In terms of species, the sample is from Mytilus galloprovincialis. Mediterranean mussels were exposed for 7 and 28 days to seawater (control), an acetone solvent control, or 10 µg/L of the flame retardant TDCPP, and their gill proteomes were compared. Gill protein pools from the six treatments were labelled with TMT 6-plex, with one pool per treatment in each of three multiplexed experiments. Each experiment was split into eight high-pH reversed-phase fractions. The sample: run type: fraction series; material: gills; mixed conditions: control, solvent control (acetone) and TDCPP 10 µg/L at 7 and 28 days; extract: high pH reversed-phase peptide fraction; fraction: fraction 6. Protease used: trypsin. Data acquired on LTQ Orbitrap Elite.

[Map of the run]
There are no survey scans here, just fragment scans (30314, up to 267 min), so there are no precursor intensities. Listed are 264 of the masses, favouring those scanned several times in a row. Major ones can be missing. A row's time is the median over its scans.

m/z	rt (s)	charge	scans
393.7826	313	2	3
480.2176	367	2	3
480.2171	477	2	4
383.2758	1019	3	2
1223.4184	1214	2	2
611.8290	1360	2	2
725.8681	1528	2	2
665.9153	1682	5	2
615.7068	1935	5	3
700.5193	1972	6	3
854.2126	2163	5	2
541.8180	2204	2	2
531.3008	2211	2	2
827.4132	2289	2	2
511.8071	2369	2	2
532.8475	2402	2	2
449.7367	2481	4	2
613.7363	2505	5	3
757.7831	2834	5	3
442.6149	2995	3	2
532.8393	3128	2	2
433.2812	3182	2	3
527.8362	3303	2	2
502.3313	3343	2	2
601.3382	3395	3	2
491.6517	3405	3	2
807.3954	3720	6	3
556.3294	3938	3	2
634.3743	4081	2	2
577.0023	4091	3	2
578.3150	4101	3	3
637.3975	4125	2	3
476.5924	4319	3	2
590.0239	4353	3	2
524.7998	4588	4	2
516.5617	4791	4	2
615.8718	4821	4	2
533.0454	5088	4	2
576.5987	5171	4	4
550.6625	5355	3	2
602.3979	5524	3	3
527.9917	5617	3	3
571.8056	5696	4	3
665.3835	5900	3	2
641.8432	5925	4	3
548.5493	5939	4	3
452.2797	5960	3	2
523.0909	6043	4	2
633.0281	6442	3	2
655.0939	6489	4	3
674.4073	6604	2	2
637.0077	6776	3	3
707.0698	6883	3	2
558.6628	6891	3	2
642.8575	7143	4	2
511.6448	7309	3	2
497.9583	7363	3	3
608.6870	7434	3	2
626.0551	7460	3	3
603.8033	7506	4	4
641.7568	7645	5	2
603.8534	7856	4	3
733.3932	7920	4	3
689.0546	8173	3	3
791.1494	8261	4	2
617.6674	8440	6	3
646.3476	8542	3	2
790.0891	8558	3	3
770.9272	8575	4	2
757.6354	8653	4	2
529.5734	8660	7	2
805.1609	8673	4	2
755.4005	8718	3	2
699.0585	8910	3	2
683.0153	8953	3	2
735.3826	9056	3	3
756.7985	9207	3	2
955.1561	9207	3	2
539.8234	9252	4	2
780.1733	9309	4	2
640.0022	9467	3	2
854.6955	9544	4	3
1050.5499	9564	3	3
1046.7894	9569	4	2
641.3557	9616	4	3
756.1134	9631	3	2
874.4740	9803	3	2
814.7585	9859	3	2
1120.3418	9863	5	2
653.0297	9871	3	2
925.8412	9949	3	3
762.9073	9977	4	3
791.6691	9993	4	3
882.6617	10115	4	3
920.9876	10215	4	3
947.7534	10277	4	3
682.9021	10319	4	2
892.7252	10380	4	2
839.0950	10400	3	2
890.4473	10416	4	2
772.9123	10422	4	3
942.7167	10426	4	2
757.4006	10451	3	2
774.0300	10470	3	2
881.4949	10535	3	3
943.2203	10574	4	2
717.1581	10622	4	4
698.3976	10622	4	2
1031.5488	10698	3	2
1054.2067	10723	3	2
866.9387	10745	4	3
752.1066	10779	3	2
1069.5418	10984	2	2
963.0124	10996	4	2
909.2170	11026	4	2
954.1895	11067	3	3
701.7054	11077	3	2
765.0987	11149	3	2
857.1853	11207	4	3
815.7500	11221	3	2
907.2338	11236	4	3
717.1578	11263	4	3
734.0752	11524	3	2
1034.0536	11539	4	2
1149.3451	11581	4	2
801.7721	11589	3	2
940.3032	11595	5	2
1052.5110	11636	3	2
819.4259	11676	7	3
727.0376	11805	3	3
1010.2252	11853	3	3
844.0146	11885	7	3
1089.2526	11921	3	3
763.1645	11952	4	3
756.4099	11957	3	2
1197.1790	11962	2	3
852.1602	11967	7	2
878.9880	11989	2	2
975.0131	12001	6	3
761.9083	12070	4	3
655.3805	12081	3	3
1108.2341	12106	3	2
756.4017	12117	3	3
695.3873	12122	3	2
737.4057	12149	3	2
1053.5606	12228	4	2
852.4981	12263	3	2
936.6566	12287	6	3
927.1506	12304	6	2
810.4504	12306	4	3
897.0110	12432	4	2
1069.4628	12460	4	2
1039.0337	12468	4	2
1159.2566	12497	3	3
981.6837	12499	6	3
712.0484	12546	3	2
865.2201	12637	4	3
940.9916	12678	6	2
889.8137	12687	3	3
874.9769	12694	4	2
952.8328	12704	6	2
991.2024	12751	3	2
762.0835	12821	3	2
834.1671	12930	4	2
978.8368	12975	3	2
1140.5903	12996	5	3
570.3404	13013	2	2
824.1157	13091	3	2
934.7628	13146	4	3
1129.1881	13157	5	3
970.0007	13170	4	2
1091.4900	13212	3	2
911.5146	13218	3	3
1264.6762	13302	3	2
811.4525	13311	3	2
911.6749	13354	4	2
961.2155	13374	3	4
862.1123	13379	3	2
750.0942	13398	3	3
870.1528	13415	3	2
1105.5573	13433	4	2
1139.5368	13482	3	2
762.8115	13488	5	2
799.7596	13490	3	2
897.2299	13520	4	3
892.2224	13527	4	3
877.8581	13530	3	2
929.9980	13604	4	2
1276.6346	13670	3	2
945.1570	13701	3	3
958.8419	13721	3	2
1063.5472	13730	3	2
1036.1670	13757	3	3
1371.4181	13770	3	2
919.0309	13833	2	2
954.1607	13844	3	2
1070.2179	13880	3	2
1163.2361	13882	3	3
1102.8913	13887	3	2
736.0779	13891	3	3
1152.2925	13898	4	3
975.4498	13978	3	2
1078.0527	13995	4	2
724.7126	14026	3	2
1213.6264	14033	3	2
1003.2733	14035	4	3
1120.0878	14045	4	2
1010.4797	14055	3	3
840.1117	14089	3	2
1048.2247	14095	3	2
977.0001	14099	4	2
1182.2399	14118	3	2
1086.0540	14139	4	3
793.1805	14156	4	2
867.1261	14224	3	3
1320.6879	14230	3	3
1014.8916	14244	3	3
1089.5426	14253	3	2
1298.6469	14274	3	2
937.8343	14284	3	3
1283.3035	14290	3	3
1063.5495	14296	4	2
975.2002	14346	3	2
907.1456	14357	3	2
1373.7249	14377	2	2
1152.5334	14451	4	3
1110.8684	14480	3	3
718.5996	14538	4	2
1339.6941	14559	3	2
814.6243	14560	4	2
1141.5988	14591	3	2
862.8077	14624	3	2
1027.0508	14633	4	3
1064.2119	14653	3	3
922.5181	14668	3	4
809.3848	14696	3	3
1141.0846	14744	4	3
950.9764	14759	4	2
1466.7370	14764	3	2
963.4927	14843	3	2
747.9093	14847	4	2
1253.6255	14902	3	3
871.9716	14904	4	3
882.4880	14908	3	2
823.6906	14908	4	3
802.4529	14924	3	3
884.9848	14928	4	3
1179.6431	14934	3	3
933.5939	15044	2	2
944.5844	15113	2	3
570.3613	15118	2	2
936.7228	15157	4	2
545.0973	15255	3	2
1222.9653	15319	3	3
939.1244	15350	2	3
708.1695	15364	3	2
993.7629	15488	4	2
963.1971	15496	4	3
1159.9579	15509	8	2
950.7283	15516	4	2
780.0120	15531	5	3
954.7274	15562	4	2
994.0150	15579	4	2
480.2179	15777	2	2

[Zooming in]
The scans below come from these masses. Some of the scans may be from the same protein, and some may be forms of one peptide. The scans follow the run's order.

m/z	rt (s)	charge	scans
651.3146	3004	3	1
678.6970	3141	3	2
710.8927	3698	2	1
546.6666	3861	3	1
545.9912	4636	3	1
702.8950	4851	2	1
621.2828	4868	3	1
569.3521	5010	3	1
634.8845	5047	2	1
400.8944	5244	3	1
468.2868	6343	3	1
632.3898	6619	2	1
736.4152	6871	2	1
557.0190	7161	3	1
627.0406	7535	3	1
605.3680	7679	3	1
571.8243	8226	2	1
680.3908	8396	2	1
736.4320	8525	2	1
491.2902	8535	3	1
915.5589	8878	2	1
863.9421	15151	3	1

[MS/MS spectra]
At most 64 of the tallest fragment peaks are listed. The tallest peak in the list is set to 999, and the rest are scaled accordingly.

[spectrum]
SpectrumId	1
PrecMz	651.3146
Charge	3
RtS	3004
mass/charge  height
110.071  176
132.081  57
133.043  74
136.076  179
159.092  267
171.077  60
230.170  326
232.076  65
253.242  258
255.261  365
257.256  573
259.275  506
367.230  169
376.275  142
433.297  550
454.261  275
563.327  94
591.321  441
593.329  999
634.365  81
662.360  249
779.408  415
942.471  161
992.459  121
Suggested sequence: (tmt)-HSHAC(cam)TSYWC(cam)GK(tmt) (prob. 99%)
From: Myticin A protein (MGAL_10B094620, A0A8B6EGG6)
Annotated peaks: 593.33 y3; 433.30 y2; 591.32 b3; 779.41 y4; 230.17 cleaved tag; 454.26 b2; 159.09 W immonium; 662.36 b4; 136.08 Y immonium; 110.07 H immonium; 367.23 b1; 942.47 y5; 376.28 y1; 992.46 b7-H2O; 563.33 a3; 634.37 a4; 133.04 C(cam) immonium; 232.08 internal AC(cam)

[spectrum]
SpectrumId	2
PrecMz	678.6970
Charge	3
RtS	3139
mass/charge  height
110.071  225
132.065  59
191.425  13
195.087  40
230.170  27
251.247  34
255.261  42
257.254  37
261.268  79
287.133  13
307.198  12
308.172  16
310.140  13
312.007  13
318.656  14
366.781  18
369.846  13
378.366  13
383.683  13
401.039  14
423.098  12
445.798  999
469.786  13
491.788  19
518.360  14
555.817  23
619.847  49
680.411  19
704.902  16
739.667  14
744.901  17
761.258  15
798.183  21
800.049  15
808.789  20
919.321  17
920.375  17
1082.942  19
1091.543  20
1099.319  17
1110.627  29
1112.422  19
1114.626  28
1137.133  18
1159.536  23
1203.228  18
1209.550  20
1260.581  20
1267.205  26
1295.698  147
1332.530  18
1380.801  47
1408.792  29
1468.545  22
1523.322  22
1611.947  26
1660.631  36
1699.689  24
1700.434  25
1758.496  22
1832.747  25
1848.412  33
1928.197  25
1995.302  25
Suggested sequence: unidentified

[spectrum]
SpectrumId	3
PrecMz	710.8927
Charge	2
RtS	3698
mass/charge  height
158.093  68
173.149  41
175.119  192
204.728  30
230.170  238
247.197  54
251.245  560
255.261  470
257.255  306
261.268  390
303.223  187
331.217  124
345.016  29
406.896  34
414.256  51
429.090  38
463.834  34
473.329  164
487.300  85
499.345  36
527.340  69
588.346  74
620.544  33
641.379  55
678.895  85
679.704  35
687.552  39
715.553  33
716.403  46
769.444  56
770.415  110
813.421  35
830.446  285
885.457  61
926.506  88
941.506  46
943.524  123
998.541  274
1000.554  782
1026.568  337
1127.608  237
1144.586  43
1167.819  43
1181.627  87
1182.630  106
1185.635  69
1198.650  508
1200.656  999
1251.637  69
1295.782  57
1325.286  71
Suggested sequence: (tmt)-TM(ox)INQTGAIAR (prob. 99%)
From: Prostaglandin-H2 D-isomerase / glutathione transferase (MGAL_10B026013, A0A8B6DV09)
Annotated peaks: 1026.57 y10-CH4SO; 830.45 y8; 998.54 b8-CH4SO; 230.17 cleaved tag; 175.12 y1; 303.22 a1; 331.22 b1; 943.52 y9; 926.51 y9-NH3; 678.90 parent-CH4SO 2+; 487.30 y5; 588.35 y6; 527.34 b3-CH4SO; 158.09 y1-NH3; 769.44 b5-CH4SO; 641.38 b4-CH4SO; 414.26 b2-CH4SO; 716.40 y7; 813.42 y8-NH3

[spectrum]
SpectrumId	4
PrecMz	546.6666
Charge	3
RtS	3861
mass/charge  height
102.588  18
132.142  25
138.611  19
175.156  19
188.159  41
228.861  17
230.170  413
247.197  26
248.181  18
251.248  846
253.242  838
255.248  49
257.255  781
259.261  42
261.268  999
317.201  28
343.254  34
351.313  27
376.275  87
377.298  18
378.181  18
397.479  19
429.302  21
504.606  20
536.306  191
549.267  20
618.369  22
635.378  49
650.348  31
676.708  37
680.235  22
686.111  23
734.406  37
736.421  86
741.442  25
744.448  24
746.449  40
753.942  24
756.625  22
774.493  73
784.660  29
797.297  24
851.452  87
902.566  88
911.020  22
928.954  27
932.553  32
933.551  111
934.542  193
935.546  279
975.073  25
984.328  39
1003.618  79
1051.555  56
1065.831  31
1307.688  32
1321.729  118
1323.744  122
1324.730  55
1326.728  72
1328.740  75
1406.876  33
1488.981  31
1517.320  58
Suggested sequence: (tmt)-K(tmt)TVDTVC(cam)K(tmt) (prob. 90%)
From: Alpha/beta hydrolase fold-3 domain-containing protein (MGAL_10B028443, A0A8B6FEK5)
Annotated peaks: 230.17 cleaved tag; 536.31 y2; 902.57 b4; 376.28 y1; 851.45 y5; 736.42 y4; 1003.62 b5; 1051.56 y7; 635.38 y3

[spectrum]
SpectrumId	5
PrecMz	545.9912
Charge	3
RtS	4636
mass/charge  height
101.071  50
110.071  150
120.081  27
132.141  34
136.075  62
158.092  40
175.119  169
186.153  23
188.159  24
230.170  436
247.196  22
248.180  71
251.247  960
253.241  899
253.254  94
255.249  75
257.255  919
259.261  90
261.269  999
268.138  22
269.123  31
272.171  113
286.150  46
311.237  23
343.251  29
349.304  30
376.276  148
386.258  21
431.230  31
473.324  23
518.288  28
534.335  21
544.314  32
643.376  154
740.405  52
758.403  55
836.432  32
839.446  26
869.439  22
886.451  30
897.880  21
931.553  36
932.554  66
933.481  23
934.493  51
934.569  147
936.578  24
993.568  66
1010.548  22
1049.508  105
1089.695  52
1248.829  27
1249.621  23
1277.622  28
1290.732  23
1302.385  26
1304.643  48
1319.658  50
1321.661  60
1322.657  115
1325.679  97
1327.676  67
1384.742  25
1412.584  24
Suggested sequence: (tmt)-K(tmt)YQDVLQQR (prob. 90%)
From: Coiled-coil domain-containing protein 177-like (MGAL_10B049131, A0A8B6GLE7)
Annotated peaks: 175.12 y1; 643.38 y5; 1049.51 y8; 993.57 b4; 136.08 Y immonium; 758.40 y6; 740.41 y6-H2O; 101.07 Q immonium; 286.15 y2-NH3; 158.09 y1-NH3; 544.31 y4; 431.23 y3; 886.45 y7; 869.44 y7-NH3

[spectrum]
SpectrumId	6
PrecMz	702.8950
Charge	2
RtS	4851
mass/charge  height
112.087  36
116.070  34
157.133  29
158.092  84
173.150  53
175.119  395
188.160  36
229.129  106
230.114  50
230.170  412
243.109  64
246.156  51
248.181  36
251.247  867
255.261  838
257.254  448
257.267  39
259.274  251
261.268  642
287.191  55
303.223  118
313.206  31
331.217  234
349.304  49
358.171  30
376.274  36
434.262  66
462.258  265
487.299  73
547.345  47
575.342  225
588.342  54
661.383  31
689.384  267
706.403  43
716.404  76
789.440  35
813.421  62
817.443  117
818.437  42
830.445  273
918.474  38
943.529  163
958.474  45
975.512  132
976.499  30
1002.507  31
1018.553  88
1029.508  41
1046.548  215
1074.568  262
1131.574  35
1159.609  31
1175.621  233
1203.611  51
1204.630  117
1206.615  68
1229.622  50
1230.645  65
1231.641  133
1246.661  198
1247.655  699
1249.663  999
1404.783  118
Compared with scan 3, this peptide measures about 16.00 Da lighter. Shared peaks include scan 3's b1, y1, y5, y6, y7, y8 and y9.
Suggested sequence: (tmt)-TMINQTGAIAR (prob. 99%)
From: Prostaglandin-H2 D-isomerase / glutathione transferase (MGAL_10B026013, A0A8B6DV09)
Annotated peaks: 230.17 cleaved tag; 175.12 y1; 830.45 y8; 689.38 b4; 462.26 b2; 1074.57 y10; 331.22 b1; 575.34 b3; 1046.55 b8; 943.53 y9; 975.51 b7; 303.22 a1; 1404.78 parent; 817.44 b5; 229.13 y2-NH3; 1018.55 a8; 158.09 y1-NH3; 716.40 y7; 487.30 y5; 434.26 a2; 813.42 y8-NH3; 588.34 y6; 246.16 y2; 230.11 internal TGA; 547.35 a3; 112.09 R-NH3 immonium; 358.17 internal QTGA

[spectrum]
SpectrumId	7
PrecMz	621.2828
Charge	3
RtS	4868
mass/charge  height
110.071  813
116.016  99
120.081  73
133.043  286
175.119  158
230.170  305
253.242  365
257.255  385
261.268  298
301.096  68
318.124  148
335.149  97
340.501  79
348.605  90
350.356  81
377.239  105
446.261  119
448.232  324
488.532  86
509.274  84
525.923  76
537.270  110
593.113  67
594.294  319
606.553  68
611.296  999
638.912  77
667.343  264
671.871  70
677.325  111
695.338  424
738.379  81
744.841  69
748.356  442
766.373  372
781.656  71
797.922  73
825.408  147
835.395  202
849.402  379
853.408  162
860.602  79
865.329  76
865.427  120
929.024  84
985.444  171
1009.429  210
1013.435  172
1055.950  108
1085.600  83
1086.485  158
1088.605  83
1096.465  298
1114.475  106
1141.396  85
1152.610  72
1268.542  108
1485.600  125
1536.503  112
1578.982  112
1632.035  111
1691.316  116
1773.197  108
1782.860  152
Suggested sequence: (tmt)-FC(cam)GTASC(cam)THYLC(cam)R (prob. 99%)
From: Myticin A protein (MGAL_10B094620, A0A8B6EGG6)
Annotated peaks: 611.30 y4; 110.07 H immonium; 748.36 y5; 695.34 b4; 849.40 y6; 766.37 b5; 448.23 y3; 594.29 b3; 230.17 cleaved tag; 1096.47 y8; 133.04 C(cam) immonium; 667.34 a4; 1009.43 y7; 835.40 b6-H2O; 1013.44 b7; 985.44 a7; 853.41 b6; 1086.49 a8; 175.12 y1; 318.12 y2-NH3; 825.41 a6; 1485.60 y12; 677.33 b4-H2O; 537.27 b2; 1268.54 y10; 1114.48 b8; 377.24 b1; 335.15 y2; 509.27 a2; 738.38 a5; 120.08 F immonium

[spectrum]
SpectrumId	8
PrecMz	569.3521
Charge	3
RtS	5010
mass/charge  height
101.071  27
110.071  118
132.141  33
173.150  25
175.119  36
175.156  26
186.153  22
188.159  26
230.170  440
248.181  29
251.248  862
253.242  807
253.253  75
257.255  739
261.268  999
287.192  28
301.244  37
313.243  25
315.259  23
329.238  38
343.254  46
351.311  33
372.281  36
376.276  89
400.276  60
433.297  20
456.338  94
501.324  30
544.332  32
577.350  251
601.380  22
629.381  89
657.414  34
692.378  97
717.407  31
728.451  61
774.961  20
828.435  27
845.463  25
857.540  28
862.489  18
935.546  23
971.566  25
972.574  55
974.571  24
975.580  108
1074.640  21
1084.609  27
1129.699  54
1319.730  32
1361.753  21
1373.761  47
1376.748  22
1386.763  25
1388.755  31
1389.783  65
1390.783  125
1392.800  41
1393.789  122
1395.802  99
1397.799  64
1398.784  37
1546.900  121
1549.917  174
Suggested sequence: (tmt)-GISGLK(tmt)N(deam)GSGK(tmt) (prob. 90%)
From: Uncharacterized protein (MGAL_10B020840, A0A8B6FGP2)
Annotated peaks: 230.17 cleaved tag; 577.35 y4; 692.38 y5; 376.28 y1; 400.28 b2; 1129.70 b7; 372.28 a2; 657.41 b5; 544.33 b4; 287.19 b1; 433.30 y2

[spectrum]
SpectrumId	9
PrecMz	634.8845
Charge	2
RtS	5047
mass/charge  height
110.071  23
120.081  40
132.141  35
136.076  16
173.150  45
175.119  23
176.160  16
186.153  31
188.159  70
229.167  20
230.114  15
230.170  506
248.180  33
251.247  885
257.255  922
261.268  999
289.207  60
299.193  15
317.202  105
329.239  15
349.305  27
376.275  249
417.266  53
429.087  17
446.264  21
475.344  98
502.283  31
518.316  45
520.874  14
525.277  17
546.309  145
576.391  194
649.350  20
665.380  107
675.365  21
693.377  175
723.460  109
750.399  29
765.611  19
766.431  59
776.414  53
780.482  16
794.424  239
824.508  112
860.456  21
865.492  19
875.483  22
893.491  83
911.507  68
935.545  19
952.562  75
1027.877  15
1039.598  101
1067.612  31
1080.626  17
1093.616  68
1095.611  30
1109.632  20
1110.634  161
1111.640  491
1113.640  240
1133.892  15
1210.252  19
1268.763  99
Suggested sequence: (tmt)-SQTFTVK(tmt) (prob. 99%)
From: Alpha/beta hydrolase fold-3 domain-containing protein (MGAL_10B028443, A0A8B6FEK5)
Annotated peaks: 230.17 cleaved tag; 376.28 y1; 794.42 b5; 576.39 y3; 693.38 b4; 546.31 b3; 824.51 y5; 723.46 y4; 665.38 a4; 317.20 b1; 1268.76 parent; 475.34 y2; 893.49 b6; 952.56 y6; 289.21 a1; 766.43 a5; 776.41 b5-H2O; 417.27 a2; 518.32 a3; 120.08 F immonium; 875.48 b6-H2O; 675.37 b4-H2O; 935.55 y6-NH3; 865.49 a6

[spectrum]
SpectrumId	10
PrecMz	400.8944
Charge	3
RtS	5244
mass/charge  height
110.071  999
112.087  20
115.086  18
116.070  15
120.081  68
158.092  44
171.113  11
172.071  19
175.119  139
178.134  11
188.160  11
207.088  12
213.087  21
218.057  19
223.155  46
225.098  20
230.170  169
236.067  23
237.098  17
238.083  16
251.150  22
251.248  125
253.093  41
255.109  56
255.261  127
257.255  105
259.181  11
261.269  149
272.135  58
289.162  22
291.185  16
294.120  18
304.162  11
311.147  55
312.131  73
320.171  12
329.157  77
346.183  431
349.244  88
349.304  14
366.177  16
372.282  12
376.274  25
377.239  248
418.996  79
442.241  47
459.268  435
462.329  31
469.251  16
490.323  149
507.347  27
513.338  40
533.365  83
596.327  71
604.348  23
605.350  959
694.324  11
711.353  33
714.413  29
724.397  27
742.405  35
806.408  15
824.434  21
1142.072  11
Suggested sequence: (tmt)-FLDHLGNR (prob. 99%)
From: DUF5580 domain-containing protein (MGAL_10B053419, A0A8B6D7Z3)
Annotated peaks: 110.07 H immonium; 605.35 b3; 459.27 y4; 346.18 y3; 377.24 b1; 230.17 cleaved tag; 490.32 b2; 175.12 y1; 349.24 a1; 329.16 y3-NH3; 596.33 y5; 120.08 F immonium; 272.14 y2-NH3; 442.24 y4-NH3; 223.16 internal HL-CO; 158.09 y1-NH3; 253.09 internal DH; 742.41 b4; 711.35 y6; 462.33 a2; 714.41 a4; 724.40 b4-H2O; 289.16 y2; 251.15 internal HL; 824.43 y7; 225.10 internal DH-CO; 112.09 R-NH3 immonium; 172.07 internal GN; 366.18 internal LDH; 694.32 y6-NH3; 171.11 internal LG

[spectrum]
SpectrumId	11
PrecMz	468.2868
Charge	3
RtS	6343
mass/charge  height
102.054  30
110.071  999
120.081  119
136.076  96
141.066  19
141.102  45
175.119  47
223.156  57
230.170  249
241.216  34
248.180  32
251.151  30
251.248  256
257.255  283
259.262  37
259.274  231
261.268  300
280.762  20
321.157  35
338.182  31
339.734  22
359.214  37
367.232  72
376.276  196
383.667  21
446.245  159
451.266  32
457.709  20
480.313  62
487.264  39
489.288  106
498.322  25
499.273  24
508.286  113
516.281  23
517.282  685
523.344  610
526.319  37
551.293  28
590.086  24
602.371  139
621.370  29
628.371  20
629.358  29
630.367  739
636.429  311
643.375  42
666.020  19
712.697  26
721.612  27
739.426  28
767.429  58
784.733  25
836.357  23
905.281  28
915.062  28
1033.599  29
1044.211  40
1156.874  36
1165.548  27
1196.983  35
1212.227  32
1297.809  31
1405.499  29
Suggested sequence: (tmt)-ESALHIFK(tmt) (prob. 99%)
From: Importin-5 (MGAL_10B032382, A0A8B6ET20)
Annotated peaks: 110.07 H immonium; 630.37 b4; 517.28 b3; 523.34 y2; 636.43 y3; 230.17 cleaved tag; 376.28 y1; 446.25 b2; 602.37 a4; 120.08 F immonium; 489.29 a3; 767.43 b5; 223.16 internal LH-CO; 359.21 b1; 102.05 E immonium; 251.15 internal LH; 739.43 a5; 499.27 b3-H2O

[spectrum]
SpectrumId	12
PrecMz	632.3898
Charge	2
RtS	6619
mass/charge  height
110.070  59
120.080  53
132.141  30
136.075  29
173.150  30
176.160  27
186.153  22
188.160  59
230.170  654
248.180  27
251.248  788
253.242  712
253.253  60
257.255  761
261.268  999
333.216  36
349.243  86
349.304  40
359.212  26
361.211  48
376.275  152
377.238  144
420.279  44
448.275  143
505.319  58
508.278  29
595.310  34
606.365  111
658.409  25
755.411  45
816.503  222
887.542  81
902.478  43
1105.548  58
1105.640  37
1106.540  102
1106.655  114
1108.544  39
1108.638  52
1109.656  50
Suggested sequence: (tmt)-FAPITEK(tmt) (prob. 99%)
From: Translation initiation factor eIF2B subunit epsilon (MGAL_10B002033, A0A8B6HJ21)
Annotated peaks: 230.17 cleaved tag; 816.50 y5; 376.28 y1; 377.24 b1; 448.28 b2; 606.37 y3; 349.24 a1; 887.54 y6; 505.32 y2; 120.08 F immonium; 420.28 a2; 658.41 b4

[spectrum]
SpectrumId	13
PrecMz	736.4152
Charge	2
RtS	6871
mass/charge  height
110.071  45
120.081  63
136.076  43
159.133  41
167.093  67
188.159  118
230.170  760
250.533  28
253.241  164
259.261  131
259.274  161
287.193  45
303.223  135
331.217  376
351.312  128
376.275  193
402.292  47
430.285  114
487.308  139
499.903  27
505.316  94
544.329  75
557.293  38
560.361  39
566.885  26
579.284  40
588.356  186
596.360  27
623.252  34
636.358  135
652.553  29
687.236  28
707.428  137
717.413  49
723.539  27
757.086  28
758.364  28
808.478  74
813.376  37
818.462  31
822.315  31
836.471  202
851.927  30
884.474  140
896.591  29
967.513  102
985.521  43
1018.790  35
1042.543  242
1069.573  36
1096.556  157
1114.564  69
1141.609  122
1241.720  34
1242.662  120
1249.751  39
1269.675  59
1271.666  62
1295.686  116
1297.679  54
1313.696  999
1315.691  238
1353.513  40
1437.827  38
Suggested sequence: (tmt)-TVGTFTMEK(tmt) (prob. 99%)
From: Uncharacterized protein (MGAL_10B077710, A0A8B6BF74)
Annotated peaks: 230.17 cleaved tag; 331.22 b1; 1042.54 y7; 836.47 b6; 376.28 y1; 588.36 b4; 1096.56 b8; 884.47 y5; 487.31 b3; 303.22 a1; 636.36 y3; 1141.61 y8; 430.29 b2; 967.51 b7; 505.32 y2; 808.48 a6; 120.08 F immonium; 717.41 b5-H2O; 402.29 a2; 985.52 y6; 560.36 a4; 818.46 b6-H2O

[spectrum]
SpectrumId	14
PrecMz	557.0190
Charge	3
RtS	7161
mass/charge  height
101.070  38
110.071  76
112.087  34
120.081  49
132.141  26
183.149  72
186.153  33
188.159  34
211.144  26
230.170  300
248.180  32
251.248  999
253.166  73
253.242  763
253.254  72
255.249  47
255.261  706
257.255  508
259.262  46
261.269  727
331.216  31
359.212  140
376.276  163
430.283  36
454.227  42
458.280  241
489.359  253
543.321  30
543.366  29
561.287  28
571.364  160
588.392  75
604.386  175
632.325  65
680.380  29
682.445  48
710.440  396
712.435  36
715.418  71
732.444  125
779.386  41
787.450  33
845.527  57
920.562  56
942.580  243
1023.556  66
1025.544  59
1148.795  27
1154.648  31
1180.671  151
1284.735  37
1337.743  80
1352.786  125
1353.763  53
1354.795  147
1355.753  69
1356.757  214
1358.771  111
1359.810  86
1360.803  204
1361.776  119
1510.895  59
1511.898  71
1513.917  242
Suggested sequence: (tmt)-EVLRPLQDLK(tmt) (prob. 99%)
From: Uncharacterized protein (MGAL_10B020840, A0A8B6FGP2)
Annotated peaks: 710.44 b4-NH3; 230.17 cleaved tag; 489.36 y2; 942.58 y6; 458.28 b2; 604.39 y3; 376.28 y1; 571.36 b3; 359.21 b1; 732.44 y4; 715.42 y4-NH3; 845.53 y5; 454.23 internal PLQD; 101.07 Q immonium; 430.28 a2; 112.09 R-NH3 immonium; 331.22 a1; 543.37 a3

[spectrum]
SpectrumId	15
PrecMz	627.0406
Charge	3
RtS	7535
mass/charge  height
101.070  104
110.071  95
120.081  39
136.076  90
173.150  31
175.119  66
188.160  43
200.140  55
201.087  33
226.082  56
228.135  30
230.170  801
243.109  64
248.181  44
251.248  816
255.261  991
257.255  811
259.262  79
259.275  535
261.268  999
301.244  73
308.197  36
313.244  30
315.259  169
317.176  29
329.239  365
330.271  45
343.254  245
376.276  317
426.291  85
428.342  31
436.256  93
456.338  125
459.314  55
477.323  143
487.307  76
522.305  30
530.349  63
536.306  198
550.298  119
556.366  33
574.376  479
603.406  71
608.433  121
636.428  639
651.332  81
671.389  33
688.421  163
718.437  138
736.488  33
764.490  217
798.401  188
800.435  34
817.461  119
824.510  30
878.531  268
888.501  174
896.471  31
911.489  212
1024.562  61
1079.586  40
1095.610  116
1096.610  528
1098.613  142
Suggested sequence: (tmt)-VPPIQNIAENPTK(tmt) (prob. 99%)
From: DUF5580 domain-containing protein (MGAL_10B053419, A0A8B6D7Z3)
Annotated peaks: 230.17 cleaved tag; 636.43 b4; 574.38 y3; 329.24 b1; 376.28 y1; 878.53 b6; 764.49 b5; 888.50 y6; 688.42 y4; 477.32 y2; 608.43 a4; 817.46 y5; 550.30 internal PPIQN; 101.07 Q immonium; 436.26 internal PPIQ; 426.29 b2; 301.24 a1; 459.31 y2-H2O; 308.20 internal PPI; 800.44 y5-NH3; 556.37 y3-H2O; 736.49 a5; 671.39 y4-NH3

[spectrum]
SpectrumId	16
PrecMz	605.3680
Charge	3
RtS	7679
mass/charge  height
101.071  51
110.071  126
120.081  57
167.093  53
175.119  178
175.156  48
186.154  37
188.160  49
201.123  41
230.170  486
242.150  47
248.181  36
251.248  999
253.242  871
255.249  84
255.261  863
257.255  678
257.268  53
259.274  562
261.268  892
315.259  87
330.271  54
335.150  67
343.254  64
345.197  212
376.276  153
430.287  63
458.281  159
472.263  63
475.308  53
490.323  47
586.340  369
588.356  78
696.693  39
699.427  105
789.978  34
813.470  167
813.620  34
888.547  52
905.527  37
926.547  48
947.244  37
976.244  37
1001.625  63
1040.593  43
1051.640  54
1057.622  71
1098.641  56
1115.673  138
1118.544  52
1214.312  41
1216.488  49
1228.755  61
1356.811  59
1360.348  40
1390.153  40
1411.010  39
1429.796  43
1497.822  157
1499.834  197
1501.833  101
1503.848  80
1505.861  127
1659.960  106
Suggested sequence: (tmt)-DIQINLNK(tmt)LER (prob. 99%)
From: Coiled-coil domain-containing protein 177-like (MGAL_10B049131, A0A8B6GLE7)
Annotated peaks: 230.17 cleaved tag; 586.34 b3; 345.20 b1; 175.12 y1; 813.47 b5; 458.28 b2; 1115.67 y7; 699.43 b4; 1001.63 y6; 430.29 a2; 1228.76 y8; 1356.81 y9; 1098.64 y7-NH3; 888.55 y5; 101.07 Q immonium; 926.55 b6; 1040.59 b7

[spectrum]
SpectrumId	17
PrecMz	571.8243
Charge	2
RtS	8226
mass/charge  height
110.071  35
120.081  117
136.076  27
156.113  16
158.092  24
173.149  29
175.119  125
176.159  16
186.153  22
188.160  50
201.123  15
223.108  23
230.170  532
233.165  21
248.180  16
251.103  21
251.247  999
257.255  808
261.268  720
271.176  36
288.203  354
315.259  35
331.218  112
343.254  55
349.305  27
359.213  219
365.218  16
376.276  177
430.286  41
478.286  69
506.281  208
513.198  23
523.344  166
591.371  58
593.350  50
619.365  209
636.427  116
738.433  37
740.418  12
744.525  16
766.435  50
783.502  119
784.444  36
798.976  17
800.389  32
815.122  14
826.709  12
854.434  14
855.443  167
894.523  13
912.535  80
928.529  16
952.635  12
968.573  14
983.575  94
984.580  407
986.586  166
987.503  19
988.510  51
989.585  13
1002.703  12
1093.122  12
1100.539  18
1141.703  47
Suggested sequence: (tmt)-LSYFDIR (prob. 60%); (tmt)-ISYFDIR (prob. 35%)
Leucine and isoleucine cannot be told apart here.
From: Prostaglandin-H2 D-isomerase / glutathione transferase (MGAL_10B026013, A0A8B6DV09)
Annotated peaks (best match): 230.17 cleaved tag; 288.20 y2; 855.44 b5; 175.12 y1; 120.08 F immonium; 343.25 b1; 593.35 b3; 430.29 b2; 271.18 y2-NH3; 315.26 a1; 800.39 y6; 136.08 Y immonium; 158.09 y1-NH3; 740.42 b4

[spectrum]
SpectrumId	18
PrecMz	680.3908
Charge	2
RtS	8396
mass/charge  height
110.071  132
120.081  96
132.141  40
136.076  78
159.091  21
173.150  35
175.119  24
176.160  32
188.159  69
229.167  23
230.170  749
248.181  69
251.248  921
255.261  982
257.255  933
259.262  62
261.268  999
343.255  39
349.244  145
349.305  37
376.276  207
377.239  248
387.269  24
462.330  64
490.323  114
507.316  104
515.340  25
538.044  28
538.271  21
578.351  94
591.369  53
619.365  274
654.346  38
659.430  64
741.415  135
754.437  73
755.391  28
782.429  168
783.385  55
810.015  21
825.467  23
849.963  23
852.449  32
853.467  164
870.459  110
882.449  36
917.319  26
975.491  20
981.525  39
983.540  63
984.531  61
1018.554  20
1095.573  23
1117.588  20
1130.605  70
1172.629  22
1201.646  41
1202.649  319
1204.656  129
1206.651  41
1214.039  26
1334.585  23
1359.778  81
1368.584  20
Suggested sequence: (tmt)-FIEYAMK(tmt) (prob. 99%)
From: DUF5580 domain-containing protein (MGAL_10B053419, A0A8B6D7Z3)
Annotated peaks: 230.17 cleaved tag; 619.37 b3; 377.24 b1; 376.28 y1; 782.43 b4; 853.47 b5; 349.24 a1; 741.42 y4; 490.32 b2; 870.46 y5; 507.32 y2; 120.08 F immonium; 578.35 y3; 1359.78 parent; 136.08 Y immonium; 754.44 a4; 462.33 a2; 983.54 y6; 591.37 a3; 852.45 y5-H2O; 825.47 a5

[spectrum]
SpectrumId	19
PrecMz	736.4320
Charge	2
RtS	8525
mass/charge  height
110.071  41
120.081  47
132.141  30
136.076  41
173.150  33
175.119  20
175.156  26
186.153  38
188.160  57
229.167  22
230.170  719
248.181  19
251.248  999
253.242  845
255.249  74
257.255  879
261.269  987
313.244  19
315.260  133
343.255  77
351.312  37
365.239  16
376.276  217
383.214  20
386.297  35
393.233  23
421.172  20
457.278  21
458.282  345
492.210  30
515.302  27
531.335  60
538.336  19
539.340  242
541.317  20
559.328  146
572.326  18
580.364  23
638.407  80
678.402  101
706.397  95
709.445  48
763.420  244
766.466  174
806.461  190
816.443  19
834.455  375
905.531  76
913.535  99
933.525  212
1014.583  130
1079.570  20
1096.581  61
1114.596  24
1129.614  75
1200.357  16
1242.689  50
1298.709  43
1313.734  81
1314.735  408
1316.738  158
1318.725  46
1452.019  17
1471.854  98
Suggested sequence: (tmt)-LDTFGAVYK(tmt) (prob. 99%)
From: 40S ribosomal protein S7 (MGAL_10B002301, A0A8B6BS10)
Annotated peaks: 230.17 cleaved tag; 834.46 b6; 458.28 b2; 763.42 b5; 539.34 y2; 376.28 y1; 933.53 b7; 806.46 a6; 766.47 y5; 559.33 b3; 315.26 a1; 1014.58 y7; 678.40 a4; 913.54 y6; 1471.85 parent; 706.40 b4; 638.41 y3; 343.26 b1; 905.53 a7; 1129.61 y8; 1096.58 b8; 531.34 a3; 709.45 y4; 120.08 F immonium; 136.08 Y immonium; 421.17 internal DTFG; 541.32 b3-H2O; 816.44 b6-H2O

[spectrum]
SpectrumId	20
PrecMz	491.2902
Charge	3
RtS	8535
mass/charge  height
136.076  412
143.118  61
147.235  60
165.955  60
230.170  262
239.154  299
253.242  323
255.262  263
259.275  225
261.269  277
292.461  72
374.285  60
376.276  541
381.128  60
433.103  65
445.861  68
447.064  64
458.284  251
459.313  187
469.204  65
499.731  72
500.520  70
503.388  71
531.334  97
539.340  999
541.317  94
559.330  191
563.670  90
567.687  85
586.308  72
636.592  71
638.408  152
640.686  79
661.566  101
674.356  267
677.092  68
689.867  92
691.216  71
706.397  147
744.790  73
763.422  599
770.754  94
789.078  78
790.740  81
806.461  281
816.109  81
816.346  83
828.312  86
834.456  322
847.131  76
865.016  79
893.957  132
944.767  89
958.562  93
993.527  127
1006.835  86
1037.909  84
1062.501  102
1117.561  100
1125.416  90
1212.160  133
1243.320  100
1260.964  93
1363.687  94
The same neutral mass as scan 19, in a different charge state and at about the same time. The peaks in common include that scan's b2, b3, b4, b5, b6, y1, y2 and y3.
Suggested sequence: (tmt)-LDTFGAVYK(tmt) (prob. 99%)
From: 40S ribosomal protein S7 (MGAL_10B002301, A0A8B6BS10)
Annotated peaks: 539.34 y2; 763.42 b5; 376.28 y1; 136.08 Y immonium; 834.46 b6; 806.46 a6; 230.17 cleaved tag; 458.28 b2; 559.33 b3; 638.41 y3; 706.40 b4; 531.33 a3; 541.32 b3-H2O

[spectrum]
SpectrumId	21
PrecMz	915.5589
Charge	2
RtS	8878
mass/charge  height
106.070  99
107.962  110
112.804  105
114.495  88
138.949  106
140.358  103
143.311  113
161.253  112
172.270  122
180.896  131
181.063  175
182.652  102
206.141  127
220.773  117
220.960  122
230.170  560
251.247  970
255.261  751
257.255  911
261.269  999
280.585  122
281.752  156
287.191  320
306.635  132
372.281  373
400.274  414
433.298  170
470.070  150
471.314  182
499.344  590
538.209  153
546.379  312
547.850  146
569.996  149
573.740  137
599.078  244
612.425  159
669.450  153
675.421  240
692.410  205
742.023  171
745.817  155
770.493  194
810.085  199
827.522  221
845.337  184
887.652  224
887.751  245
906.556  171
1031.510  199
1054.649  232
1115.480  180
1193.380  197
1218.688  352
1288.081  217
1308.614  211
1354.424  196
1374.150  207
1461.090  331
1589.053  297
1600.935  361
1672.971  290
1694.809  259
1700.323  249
Suggested sequence: (tmt)-GIVIGTGLNTEIGK(tmt) (prob. 99%)
From: Calcium-transporting ATPase (MGAL_10B034809, A0A8B6G4H0)
Annotated peaks: 499.34 b3; 230.17 cleaved tag; 400.27 b2; 372.28 a2; 1218.69 y10; 287.19 b1; 546.38 y3; 675.42 y4; 1054.65 b9; 827.52 b7; 770.49 b6; 906.56 parent-H2O 2+; 433.30 y2; 612.43 b4; 669.45 b5

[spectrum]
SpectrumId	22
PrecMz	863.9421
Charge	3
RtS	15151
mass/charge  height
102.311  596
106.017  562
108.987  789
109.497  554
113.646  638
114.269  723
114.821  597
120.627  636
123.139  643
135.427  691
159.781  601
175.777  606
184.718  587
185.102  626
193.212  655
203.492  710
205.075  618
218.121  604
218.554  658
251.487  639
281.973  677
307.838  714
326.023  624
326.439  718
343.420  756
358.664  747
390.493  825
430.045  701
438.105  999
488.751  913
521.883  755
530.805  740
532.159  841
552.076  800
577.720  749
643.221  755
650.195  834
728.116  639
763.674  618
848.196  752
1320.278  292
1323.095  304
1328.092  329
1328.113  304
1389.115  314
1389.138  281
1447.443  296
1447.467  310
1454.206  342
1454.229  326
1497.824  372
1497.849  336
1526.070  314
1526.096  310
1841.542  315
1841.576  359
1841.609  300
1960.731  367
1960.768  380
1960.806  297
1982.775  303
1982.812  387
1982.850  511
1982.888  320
Suggested sequence: no confident match

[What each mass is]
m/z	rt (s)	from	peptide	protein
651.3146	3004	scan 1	(tmt)-HSHAC(cam)TSYWC(cam)GK(tmt)	Myticin A protein (A0A8B6EGG6)
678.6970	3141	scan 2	unknown	-
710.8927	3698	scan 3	(tmt)-TM(ox)INQTGAIAR	Prostaglandin-H2 D-isomerase / glutathione transferase (A0A8B6DV09)
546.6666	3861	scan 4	(tmt)-K(tmt)TVDTVC(cam)K(tmt)	Alpha/beta hydrolase fold-3 domain-containing protein (A0A8B6FEK5)
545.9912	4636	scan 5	(tmt)-K(tmt)YQDVLQQR	Coiled-coil domain-containing protein 177-like (A0A8B6GLE7)
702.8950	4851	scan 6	(tmt)-TMINQTGAIAR	Prostaglandin-H2 D-isomerase / glutathione transferase (A0A8B6DV09)
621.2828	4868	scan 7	(tmt)-FC(cam)GTASC(cam)THYLC(cam)R	Myticin A protein (A0A8B6EGG6)
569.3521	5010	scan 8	(tmt)-GISGLK(tmt)N(deam)GSGK(tmt)	Uncharacterized protein (A0A8B6FGP2)
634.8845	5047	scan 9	(tmt)-SQTFTVK(tmt)	Alpha/beta hydrolase fold-3 domain-containing protein (A0A8B6FEK5)
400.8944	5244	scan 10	(tmt)-FLDHLGNR	DUF5580 domain-containing protein (A0A8B6D7Z3)
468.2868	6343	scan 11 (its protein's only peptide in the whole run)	(tmt)-ESALHIFK(tmt)	Importin-5 (A0A8B6ET20) (rests on one peptide)
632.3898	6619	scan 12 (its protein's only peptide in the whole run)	(tmt)-FAPITEK(tmt)	Translation initiation factor eIF2B subunit epsilon (A0A8B6HJ21) (rests on one peptide)
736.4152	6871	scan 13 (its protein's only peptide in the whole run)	(tmt)-TVGTFTMEK(tmt)	Uncharacterized protein (A0A8B6BF74) (rests on one peptide)
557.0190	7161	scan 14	(tmt)-EVLRPLQDLK(tmt)	Uncharacterized protein (A0A8B6FGP2)
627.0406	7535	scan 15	(tmt)-VPPIQNIAENPTK(tmt)	DUF5580 domain-containing protein (A0A8B6D7Z3)
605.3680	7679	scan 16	(tmt)-DIQINLNK(tmt)LER	Coiled-coil domain-containing protein 177-like (A0A8B6GLE7)
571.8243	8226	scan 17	(tmt)-LSYFDIR (I or L uncertain)	Prostaglandin-H2 D-isomerase / glutathione transferase (A0A8B6DV09)
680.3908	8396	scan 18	(tmt)-FIEYAMK(tmt)	DUF5580 domain-containing protein (A0A8B6D7Z3)
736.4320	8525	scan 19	(tmt)-LDTFGAVYK(tmt)	40S ribosomal protein S7 (A0A8B6BS10)
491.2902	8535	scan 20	(tmt)-LDTFGAVYK(tmt)	40S ribosomal protein S7 (A0A8B6BS10)
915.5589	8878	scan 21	(tmt)-GIVIGTGLNTEIGK(tmt)	Calcium-transporting ATPase (A0A8B6G4H0)
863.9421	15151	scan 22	unknown	-

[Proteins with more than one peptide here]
- Scans 1 and 7: 2 peptides of Myticin A protein (MGAL_10B094620, A0A8B6EGG6). These scans cover residues 21-45 of its 96 residues.
- Scans 3, 6 and 17: 2 peptides of Prostaglandin-H2 D-isomerase / glutathione transferase (MGAL_10B026013, A0A8B6DV09). These scans cover residues 7-13 and 61-71 of its 208 residues.
- Scans 4 and 9: 2 peptides of Alpha/beta hydrolase fold-3 domain-containing protein (MGAL_10B028443, A0A8B6FEK5). These scans cover residues 111-118 and 377-383 of its 490 residues.
- Scans 5 and 16: 2 peptides of Coiled-coil domain-containing protein 177-like (MGAL_10B049131, A0A8B6GLE7). These scans cover residues 467-486 of its 644 residues.
- Scans 8 and 14: 2 peptides of Uncharacterized protein (MGAL_10B020840, A0A8B6FGP2). These scans cover residues 515-524 and 593-603 of its 820 residues.
- Scans 10, 15 and 18: 3 peptides of DUF5580 domain-containing protein (MGAL_10B053419, A0A8B6D7Z3). These scans cover residues 91-103, 371-377 and 711-718 of its 724 residues.